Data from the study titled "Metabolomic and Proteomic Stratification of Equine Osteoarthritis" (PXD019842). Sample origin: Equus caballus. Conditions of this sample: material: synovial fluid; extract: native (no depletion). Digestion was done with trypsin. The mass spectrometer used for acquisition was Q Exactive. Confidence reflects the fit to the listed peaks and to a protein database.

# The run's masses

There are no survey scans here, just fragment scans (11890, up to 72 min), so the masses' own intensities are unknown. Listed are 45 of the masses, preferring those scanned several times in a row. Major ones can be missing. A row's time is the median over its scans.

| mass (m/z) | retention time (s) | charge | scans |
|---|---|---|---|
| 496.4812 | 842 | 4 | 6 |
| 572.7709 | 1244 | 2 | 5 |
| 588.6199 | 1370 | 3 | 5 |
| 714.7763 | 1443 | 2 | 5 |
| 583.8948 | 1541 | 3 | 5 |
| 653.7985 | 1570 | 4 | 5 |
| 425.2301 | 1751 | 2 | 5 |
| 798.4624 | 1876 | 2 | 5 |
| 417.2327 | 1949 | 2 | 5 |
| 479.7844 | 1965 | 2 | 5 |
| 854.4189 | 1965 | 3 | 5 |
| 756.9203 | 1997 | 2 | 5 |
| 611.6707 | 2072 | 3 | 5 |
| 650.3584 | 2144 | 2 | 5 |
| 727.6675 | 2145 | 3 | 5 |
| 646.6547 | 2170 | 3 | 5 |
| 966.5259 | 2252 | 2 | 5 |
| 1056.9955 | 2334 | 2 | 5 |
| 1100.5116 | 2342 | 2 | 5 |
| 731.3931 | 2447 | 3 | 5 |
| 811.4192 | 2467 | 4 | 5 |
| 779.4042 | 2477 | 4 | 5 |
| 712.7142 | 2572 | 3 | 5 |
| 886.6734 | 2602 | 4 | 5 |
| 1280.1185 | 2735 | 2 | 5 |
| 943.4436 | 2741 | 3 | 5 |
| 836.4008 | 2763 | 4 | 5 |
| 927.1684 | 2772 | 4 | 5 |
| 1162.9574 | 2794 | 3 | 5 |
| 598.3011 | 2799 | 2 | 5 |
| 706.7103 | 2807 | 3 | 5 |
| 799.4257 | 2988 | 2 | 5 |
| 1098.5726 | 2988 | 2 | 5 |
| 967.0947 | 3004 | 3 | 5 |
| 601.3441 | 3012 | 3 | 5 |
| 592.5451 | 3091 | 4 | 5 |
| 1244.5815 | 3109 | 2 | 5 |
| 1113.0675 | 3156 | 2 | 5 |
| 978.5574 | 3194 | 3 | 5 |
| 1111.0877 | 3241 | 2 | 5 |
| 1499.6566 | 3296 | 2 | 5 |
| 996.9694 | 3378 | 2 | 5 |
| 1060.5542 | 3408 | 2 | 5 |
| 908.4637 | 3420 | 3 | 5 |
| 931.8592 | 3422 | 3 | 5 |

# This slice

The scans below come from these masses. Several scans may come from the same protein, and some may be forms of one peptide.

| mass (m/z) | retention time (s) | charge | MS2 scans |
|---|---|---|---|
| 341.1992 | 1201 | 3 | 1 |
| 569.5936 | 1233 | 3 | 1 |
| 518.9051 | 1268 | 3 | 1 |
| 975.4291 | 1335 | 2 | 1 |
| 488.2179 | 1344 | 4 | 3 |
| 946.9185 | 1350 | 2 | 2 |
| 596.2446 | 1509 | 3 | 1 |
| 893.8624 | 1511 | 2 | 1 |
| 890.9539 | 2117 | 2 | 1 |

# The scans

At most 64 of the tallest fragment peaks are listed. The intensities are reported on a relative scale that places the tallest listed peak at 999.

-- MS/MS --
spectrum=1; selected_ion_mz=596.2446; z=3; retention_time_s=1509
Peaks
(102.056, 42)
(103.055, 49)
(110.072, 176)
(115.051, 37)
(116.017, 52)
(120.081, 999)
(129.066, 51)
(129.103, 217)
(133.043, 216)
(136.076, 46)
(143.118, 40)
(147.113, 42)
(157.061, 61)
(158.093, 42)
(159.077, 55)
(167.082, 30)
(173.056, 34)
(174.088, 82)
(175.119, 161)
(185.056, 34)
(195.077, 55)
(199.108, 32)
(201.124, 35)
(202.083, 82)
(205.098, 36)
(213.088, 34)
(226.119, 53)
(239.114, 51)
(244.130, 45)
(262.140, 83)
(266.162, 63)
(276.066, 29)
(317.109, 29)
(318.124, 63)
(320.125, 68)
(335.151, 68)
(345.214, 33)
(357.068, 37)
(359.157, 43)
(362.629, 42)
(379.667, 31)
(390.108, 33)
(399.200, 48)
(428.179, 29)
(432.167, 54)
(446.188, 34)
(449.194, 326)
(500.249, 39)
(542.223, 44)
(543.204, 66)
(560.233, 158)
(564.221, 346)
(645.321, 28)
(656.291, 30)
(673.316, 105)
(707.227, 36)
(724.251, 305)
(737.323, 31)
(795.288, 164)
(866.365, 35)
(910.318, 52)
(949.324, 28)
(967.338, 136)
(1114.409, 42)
Matched peaks:
175.119	y1
335.151	y2
449.194	y3
564.221	y4
724.251	y5
362.629	y5++
795.288	y6
910.318	y7
967.338	y8
1114.409	y9
202.083	b2
317.109	b3
560.233	b5
673.316	b6
158.093	y1-NH3
318.124	y2-NH3
432.167	y3-NH3
707.227	y5-NH3
949.324	y8-H2O
185.056	b2-NH3
428.179	b4-NH3
542.223	b5-H2O
543.204	b5-NH3
656.291	b6-NH3
174.088	a2
645.321	a6
173.056	internal GD
205.098	internal FG
244.130	internal DK
276.066	internal C[+57.0215]D
320.125	internal FGD
359.157	internal DKD
390.108	internal C[+57.0215]DN
446.188	internal SDKD
120.081	Imm-F
133.043	Imm-C(cam)
What it could be: {"NSDKDIFGDAC[+57.0215]DNC[+57.0215]R": "almost certain"}
Source protein: Thrombospondin-4 (THBS4, F7E0P3)

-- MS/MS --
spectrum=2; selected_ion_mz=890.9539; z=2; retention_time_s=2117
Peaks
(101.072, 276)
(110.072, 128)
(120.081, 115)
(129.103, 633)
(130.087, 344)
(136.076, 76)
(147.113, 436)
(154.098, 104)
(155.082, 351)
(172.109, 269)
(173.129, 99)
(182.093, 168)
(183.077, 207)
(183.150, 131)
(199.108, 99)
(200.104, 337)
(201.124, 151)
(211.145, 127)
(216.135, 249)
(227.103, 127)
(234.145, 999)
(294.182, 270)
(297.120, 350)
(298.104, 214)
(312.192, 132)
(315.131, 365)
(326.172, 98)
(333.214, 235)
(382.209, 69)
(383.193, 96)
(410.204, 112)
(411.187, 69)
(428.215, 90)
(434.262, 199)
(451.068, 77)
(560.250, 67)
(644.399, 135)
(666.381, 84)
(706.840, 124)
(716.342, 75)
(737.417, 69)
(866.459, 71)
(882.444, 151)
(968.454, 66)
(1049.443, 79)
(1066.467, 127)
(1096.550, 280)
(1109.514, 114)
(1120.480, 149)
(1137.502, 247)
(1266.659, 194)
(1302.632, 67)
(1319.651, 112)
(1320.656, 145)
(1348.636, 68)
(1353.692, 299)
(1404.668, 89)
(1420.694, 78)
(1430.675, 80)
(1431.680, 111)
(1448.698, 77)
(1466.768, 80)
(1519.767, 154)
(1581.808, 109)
Matched peaks:
147.113	y1
234.145	y2
333.214	y3
434.262	y4
644.399	y6
866.459	y8
1096.550	y10
1266.659	y12
1353.692	y13
1466.768	y14
1581.808	y15
200.104	b2
315.131	b3
428.215	b4
1066.467	b10
1137.502	b11
1448.698	b14
129.103	y1-H2O
130.087	y1-NH3
216.135	y2-H2O
182.093	b2-H2O
183.077	b2-NH3
297.120	b3-H2O
298.104	b3-NH3
410.204	b4-H2O
411.187	b4-NH3
1049.443	b10-NH3
1120.480	b11-NH3
1430.675	b14-H2O
101.072	a1
172.109	a2
1109.514	a11
1420.694	a14
882.444	precursor-NH3++
173.129	internal LS-CO
183.150	internal PL-CO
201.124	internal LS
211.145	internal PL
294.182	internal PLT-H2O
312.192	internal PLT
1431.680	b14-H2O iso1
What it could be: {"QADLSGITEEAPLTVSK with a sodium ion in place of a proton (+21.982 Da) (unlocalised)": "highly likely"}
Source protein: a variant or close relative of Serpin family A member 1 (SERPINA1, A0A5F5PRE7)

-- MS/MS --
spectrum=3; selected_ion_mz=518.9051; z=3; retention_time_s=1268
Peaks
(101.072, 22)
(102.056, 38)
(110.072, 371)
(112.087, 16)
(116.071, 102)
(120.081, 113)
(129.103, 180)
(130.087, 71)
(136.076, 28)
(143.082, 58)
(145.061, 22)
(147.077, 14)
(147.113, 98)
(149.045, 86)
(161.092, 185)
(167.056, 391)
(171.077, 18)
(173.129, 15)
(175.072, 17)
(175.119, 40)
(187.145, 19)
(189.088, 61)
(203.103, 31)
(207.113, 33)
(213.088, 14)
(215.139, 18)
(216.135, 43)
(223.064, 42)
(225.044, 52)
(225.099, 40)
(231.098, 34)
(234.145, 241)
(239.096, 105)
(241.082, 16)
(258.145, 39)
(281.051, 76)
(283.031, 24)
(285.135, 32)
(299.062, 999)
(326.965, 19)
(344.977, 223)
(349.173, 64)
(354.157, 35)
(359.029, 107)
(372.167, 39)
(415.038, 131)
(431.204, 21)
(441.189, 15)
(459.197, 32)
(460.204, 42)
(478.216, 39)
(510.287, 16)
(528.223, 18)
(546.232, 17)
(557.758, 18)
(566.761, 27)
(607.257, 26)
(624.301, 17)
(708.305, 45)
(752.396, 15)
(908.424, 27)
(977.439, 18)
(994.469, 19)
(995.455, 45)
Matched peaks:
147.113	y1
234.145	y2
349.173	y3
478.216	y4
607.257	y5
708.305	y6
908.424	y8
995.455	y9
566.761	y10++
189.088	b2
129.103	y1-H2O
130.087	y1-NH3
216.135	y2-H2O
460.204	y4-H2O
231.098	y4-NH3++
977.439	y9-H2O
557.758	y10-H2O++
171.077	b2-H2O
161.092	a2
354.157	internal SFH-H2O
372.167	internal SFH
459.197	internal SSFH
102.056	Imm-E
110.072	Imm-H
120.081	Imm-F
What it could be: {"TSSFHSSLTEQ[+0.9840]DSK": "almost certain"}
Source protein: Ig-like domain-containing protein (A0A3Q2LJM7)

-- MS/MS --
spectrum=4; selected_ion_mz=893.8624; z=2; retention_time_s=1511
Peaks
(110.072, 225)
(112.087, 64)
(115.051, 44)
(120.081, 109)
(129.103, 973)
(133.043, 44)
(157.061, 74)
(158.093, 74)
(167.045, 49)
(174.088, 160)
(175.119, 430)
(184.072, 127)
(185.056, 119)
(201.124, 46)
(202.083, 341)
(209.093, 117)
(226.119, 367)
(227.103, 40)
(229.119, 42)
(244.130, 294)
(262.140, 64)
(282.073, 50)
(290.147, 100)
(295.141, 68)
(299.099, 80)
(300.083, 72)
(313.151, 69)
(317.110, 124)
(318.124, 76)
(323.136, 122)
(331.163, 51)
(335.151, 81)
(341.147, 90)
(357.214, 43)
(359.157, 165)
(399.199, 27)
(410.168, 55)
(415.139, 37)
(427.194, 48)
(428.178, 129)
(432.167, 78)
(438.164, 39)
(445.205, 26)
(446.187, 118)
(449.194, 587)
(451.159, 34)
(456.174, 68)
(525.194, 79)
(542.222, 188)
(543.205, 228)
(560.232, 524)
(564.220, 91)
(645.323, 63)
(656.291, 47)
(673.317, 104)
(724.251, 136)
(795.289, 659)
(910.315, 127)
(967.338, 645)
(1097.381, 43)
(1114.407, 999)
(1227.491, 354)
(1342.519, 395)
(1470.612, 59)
The same neutral mass as scan 1, in a different charge state and at about the same time. The peaks in common include scan 1's y2, y3, y4, y5, y6, y7, y8 and y9.
Matched peaks:
175.119	y1
335.151	y2
449.194	y3
564.220	y4
724.251	y5
795.289	y6
910.315	y7
967.338	y8
1114.407	y9
1227.491	y10
1342.519	y11
1470.612	y12
202.083	b2
317.110	b3
445.205	b4
560.232	b5
673.317	b6
158.093	y1-NH3
318.124	y2-NH3
432.167	y3-NH3
1097.381	y9-NH3
184.072	b2-H2O
185.056	b2-NH3
299.099	b3-H2O
300.083	b3-NH3
427.194	b4-H2O
428.178	b4-NH3
542.222	b5-H2O
543.205	b5-NH3
656.291	b6-NH3
174.088	a2
645.323	a6
201.124	internal DI-CO
229.119	internal DI
244.130	internal DK
313.151	internal SDK-H2O
331.163	internal SDK
357.214	internal KDI
359.157	internal DKD
446.187	internal SDKD
112.087	Imm-R-NH3
120.081	Imm-F
133.043	Imm-C(cam)
What it could be: {"NSDKDIFGDAC[+57.0215]DNC[+57.0215]R": "almost certain"}
Source protein: Thrombospondin-4 (THBS4, F7E0P3)

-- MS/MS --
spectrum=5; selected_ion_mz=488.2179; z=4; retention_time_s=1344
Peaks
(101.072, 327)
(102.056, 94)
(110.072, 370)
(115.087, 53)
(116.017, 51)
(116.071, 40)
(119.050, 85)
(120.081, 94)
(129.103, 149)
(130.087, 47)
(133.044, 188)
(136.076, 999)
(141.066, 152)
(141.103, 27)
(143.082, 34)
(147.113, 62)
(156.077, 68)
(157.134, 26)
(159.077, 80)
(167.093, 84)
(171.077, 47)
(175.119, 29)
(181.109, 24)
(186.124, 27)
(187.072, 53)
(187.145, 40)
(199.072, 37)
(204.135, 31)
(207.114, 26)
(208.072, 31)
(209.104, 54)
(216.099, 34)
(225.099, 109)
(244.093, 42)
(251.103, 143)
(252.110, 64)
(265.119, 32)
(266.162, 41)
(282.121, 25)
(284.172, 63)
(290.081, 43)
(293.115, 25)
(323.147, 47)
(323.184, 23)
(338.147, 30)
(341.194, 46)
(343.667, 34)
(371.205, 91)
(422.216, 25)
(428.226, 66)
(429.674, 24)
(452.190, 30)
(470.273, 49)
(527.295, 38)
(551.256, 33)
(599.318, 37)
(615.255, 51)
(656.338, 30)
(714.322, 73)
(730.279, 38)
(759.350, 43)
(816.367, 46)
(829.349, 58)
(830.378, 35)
Matched peaks:
147.113	y1
284.172	y2
371.205	y3
470.273	y4
599.318	y5
759.350	y6
830.378	y7
244.093	b2
429.674	b7++
129.103	y1-H2O
130.087	y1-NH3
266.162	y2-H2O
101.072	a1
216.099	a2
181.109	internal AH-CO
209.104	internal AH
225.099	internal SH
252.110	internal HN
265.119	internal YE-CO
290.081	internal C[+57.0215]E
293.115	internal YE
323.147	internal AHN
338.147	internal EAH
422.216	internal AHNV
452.190	internal EAHN
102.056	Imm-E
110.072	Imm-H
133.044	Imm-C(cam)
136.076	Imm-Y
What it could be: {"[+57.0215]-ADYEAHNVYAC[+57.0215]EVSHK": "about even", "ADYEAH[+57.0215]NVYAC[+57.0215]EVSHK": "less likely"}
These differ only in where the modification sits.
Source protein: Ig-like domain-containing protein (A0A3Q2LJM7), if the peptide is right

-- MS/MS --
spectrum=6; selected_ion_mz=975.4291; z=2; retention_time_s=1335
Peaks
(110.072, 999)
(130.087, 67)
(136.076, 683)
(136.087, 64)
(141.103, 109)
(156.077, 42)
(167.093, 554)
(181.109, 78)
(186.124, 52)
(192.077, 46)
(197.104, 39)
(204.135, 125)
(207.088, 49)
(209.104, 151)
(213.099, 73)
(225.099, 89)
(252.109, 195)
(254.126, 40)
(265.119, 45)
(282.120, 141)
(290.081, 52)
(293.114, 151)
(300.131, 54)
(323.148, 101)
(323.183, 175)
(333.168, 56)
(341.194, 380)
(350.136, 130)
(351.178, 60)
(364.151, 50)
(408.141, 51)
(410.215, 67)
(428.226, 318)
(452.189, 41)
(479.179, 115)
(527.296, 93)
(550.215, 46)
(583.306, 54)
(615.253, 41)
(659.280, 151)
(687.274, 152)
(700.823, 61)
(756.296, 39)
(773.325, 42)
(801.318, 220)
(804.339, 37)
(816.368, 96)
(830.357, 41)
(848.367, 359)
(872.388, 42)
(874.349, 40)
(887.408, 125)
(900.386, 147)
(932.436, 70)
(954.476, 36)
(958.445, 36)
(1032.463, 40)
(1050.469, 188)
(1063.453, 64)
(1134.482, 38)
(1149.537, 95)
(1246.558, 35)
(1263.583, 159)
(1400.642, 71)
Matched peaks:
204.135	y1
341.194	y2
428.226	y3
527.296	y4
816.368	y6
887.408	y7
1050.469	y8
1149.537	y9
1263.583	y10
1400.642	y11
700.823	y11++
350.136	b3
479.179	b4
550.215	b5
687.274	b6
801.318	b7
900.386	b8
1063.453	b9
1134.482	b10
186.124	y1-H2O
323.183	y2-H2O
410.215	y3-H2O
1032.463	y8-H2O
1246.558	y10-NH3
659.280	a6
773.325	a7
872.388	a8
181.109	internal AH-CO
197.104	internal SH-CO
207.088	internal SH-H2O
209.104	internal AH
225.099	internal SH
252.109	internal HN
265.119	internal YE-CO
290.081	internal C[+57.0215]E
293.114	internal YE
323.148	internal AHN
351.178	internal HNV
364.151	internal YEA
408.141	internal DYE
452.189	internal EAHN
110.072	Imm-H
136.076	Imm-Y
What it could be: {"ADYEAHNVYAC[+57.0215]EVSHK[+57.0215]": "about even", "ADYEAHNVYAC[+57.0215]EVSH[+57.0215]K": "less likely"}
These differ only in where the modification sits.
Source protein: Ig-like domain-containing protein (A0A3Q2LJM7), if the peptide is right

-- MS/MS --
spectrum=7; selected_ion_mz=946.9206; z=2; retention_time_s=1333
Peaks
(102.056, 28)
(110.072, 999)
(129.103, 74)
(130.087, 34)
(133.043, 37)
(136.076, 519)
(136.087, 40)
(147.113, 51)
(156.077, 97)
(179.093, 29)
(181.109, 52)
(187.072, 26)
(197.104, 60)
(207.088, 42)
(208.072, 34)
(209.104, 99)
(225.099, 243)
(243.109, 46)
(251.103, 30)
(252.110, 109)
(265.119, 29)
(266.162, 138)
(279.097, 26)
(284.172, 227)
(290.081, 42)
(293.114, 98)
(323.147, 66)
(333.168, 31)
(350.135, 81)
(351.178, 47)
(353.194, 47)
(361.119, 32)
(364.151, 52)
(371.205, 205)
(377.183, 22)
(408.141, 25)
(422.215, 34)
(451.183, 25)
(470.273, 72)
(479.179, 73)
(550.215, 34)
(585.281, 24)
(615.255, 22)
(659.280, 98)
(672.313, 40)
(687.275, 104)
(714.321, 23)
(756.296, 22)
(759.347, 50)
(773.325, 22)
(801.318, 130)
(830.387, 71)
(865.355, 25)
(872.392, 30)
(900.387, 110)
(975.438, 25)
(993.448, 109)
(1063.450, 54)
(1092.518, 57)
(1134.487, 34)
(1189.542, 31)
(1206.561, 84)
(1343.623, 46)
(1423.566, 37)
Matched peaks:
147.113	y1
284.172	y2
371.205	y3
470.273	y4
759.347	y6
830.387	y7
993.448	y8
1092.518	y9
1206.561	y10
1343.623	y11
672.313	y11++
187.072	b2
350.135	b3
479.179	b4
550.215	b5
687.275	b6
801.318	b7
900.387	b8
1063.450	b9
1134.487	b10
1423.566	b12
129.103	y1-H2O
130.087	y1-NH3
266.162	y2-H2O
353.194	y3-H2O
975.438	y8-H2O
1189.542	y10-NH3
865.355	b15-NH3++
451.183	a4
659.280	a6
773.325	a7
872.392	a8
181.109	internal AH-CO
197.104	internal SH-CO
207.088	internal SH-H2O
209.104	internal AH
225.099	internal SH
251.103	internal DY-CO
252.110	internal HN
265.119	internal YE-CO
279.097	internal DY
290.081	internal C[+57.0215]E
293.114	internal YE
323.147	internal AHN
351.178	internal HNV
361.119	internal AC[+57.0215]E
364.151	internal YEA
377.183	internal NVY
408.141	internal DYE
422.215	internal AHNV
102.056	Imm-E
110.072	Imm-H
133.043	Imm-C(cam)
136.076	Imm-Y
What it could be: {"ADYEAHNVYAC[+57.0215]EVSHK": "almost certain"}
Source protein: Ig-like domain-containing protein (A0A3Q2LJM7)

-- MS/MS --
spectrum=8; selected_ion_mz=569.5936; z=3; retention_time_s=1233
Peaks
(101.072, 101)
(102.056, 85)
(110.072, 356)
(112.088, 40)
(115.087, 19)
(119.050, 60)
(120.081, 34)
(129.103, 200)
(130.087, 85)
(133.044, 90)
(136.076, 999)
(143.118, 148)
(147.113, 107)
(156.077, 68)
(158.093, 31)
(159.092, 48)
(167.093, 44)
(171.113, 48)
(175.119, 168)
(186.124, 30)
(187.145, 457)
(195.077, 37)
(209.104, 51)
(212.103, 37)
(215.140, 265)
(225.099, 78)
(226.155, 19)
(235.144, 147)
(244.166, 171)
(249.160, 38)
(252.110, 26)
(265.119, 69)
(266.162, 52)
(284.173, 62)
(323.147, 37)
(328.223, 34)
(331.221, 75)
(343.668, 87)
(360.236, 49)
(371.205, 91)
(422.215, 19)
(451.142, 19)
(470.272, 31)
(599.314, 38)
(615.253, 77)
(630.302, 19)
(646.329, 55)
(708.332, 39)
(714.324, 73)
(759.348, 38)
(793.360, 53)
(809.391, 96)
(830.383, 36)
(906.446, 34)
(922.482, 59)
Relative to scan 7, this peptide measures about 186.07 Da lighter. The peaks in common include that scan's y1, y2, y3, y4, y6 and y7. Moved by the same mass: that scan's b7 to 615.253 (b5 here), b8 to 714.324 (b6 here).
Matched peaks:
147.113	y1
284.173	y2
371.205	y3
470.272	y4
599.314	y5
759.348	y6
830.383	y7
615.253	b5
714.324	b6
129.103	y1-H2O
130.087	y1-NH3
266.162	y2-H2O
265.119	a2
323.147	internal AHN
422.215	internal AHNV
102.056	Imm-E
110.072	Imm-H
133.044	Imm-C(cam)
136.076	Imm-Y
What it could be: {"YEAHNVYAC[+57.0215]EVSHK": "almost certain"}
Source protein: Ig-like domain-containing protein (A0A3Q2LJM7)

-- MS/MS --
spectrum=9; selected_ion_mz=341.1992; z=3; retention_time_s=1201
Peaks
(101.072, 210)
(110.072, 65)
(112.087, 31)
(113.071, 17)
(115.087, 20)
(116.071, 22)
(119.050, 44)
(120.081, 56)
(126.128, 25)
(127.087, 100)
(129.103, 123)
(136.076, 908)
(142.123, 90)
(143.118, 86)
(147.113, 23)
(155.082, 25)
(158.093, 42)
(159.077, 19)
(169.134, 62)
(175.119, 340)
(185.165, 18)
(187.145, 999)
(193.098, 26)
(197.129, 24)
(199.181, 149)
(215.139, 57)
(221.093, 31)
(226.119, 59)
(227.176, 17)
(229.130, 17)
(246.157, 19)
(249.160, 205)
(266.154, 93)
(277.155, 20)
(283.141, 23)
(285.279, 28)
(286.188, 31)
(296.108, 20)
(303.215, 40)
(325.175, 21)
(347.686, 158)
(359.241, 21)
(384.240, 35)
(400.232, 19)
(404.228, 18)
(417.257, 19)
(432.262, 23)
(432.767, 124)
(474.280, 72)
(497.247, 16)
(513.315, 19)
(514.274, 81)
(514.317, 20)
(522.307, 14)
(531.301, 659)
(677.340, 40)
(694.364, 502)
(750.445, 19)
Matched peaks:
175.119	y1
303.215	y2
417.257	y3
474.280	y4
531.301	y5
266.154	y5++
694.364	y6
347.686	y6++
404.228	y7++
215.139	b2
158.093	y1-NH3
286.188	y2-NH3
400.232	y3-NH3
229.130	y4-NH3++
514.274	y5-NH3
677.340	y6-NH3
197.129	b2-H2O
187.145	a2
193.098	internal YG-CO
199.181	internal LI-CO
221.093	internal YG
227.176	internal LI
249.160	internal IY-CO
277.155	internal IY
112.087	Imm-R-NH3
136.076	Imm-Y
What it could be: {"TLIYGGNKR": "more likely than not"}

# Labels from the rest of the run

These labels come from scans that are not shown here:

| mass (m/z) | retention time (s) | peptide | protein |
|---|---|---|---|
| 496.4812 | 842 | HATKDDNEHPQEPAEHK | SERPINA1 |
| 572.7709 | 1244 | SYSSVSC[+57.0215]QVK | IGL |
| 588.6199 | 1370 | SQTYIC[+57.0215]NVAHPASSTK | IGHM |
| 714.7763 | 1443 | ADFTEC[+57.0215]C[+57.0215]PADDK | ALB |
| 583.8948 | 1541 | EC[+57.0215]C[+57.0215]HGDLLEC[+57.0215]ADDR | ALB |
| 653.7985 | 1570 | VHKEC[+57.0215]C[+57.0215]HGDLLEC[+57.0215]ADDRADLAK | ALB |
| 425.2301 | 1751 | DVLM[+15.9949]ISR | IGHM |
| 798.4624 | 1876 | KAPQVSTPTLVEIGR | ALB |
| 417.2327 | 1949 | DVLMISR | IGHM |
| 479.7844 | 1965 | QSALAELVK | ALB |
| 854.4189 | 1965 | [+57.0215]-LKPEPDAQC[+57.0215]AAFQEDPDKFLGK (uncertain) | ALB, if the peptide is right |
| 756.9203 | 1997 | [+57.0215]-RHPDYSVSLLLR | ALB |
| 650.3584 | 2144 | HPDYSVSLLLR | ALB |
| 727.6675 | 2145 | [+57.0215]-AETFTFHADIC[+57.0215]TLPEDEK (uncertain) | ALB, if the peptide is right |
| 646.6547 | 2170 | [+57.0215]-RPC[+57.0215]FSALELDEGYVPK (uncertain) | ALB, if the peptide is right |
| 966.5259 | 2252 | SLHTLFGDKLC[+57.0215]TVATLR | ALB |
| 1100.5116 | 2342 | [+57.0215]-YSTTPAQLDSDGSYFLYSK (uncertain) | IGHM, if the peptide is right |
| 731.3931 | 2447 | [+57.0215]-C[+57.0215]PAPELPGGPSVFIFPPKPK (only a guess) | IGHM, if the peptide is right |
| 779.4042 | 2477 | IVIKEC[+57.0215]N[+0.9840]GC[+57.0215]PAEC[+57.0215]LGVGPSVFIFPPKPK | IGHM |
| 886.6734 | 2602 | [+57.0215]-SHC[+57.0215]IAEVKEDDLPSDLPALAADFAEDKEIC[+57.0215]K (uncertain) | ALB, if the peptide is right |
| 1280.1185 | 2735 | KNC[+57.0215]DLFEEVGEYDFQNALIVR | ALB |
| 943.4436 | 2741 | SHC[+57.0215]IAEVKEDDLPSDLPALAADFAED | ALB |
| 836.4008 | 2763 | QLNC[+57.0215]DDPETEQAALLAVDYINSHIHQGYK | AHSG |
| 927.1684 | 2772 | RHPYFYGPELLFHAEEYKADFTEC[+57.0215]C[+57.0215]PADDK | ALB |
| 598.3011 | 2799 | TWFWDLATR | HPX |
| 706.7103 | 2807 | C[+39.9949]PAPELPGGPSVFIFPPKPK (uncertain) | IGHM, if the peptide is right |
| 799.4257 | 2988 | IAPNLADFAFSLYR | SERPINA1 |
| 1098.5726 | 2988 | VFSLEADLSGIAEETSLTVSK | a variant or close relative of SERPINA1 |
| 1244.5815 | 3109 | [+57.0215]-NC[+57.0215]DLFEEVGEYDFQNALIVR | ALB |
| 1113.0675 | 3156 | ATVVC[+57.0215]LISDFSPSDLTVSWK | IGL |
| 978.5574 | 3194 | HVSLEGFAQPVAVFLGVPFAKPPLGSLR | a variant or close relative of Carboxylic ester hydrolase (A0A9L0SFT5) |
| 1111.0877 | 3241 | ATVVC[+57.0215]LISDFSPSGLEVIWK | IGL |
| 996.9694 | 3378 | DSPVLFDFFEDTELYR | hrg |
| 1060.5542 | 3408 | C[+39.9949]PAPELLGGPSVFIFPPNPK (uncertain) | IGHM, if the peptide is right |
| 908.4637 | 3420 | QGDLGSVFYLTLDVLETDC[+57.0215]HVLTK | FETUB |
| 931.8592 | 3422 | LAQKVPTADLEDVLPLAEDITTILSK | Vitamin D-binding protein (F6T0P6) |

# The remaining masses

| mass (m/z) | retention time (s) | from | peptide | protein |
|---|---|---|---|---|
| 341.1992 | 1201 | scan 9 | TLIYGGNKR (uncertain) | - |
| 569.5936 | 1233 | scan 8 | YEAHNVYAC[+57.0215]EVSHK | Ig-like domain-containing protein (A0A3Q2LJM7) |
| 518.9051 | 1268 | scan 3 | TSSFHSSLTEQ[+0.9840]DSK | Ig-like domain-containing protein (A0A3Q2LJM7) |
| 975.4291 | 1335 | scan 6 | ADYEAHNVYAC[+57.0215]EVSHK[+57.0215] (uncertain) | Ig-like domain-containing protein (A0A3Q2LJM7), if the peptide is right |
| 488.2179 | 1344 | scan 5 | [+57.0215]-ADYEAHNVYAC[+57.0215]EVSHK (only a guess) | Ig-like domain-containing protein (A0A3Q2LJM7), if the peptide is right |
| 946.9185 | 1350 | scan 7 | ADYEAHNVYAC[+57.0215]EVSHK | Ig-like domain-containing protein (A0A3Q2LJM7) |
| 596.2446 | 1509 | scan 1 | NSDKDIFGDAC[+57.0215]DNC[+57.0215]R | THBS4 |
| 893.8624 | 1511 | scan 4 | NSDKDIFGDAC[+57.0215]DNC[+57.0215]R | THBS4 |
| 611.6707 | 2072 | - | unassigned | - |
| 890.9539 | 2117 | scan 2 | QADLSGITEEAPLTVSK plus a sodium ion in place of a proton (+21.982 Da), site not determined | a variant or close relative of SERPINA1 |
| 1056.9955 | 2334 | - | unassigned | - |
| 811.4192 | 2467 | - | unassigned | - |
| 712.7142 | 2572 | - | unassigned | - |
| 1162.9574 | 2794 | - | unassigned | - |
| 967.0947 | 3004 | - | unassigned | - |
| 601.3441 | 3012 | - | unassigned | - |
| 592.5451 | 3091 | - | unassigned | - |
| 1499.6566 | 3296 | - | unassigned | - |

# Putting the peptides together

- Scans 3, 7 and 8: 3 peptides of Ig-like domain-containing protein (A0A3Q2LJM7). These scans cover residues 86-99 and 114-129 of its 144 residues. Scans 5 and 6 may belong here too.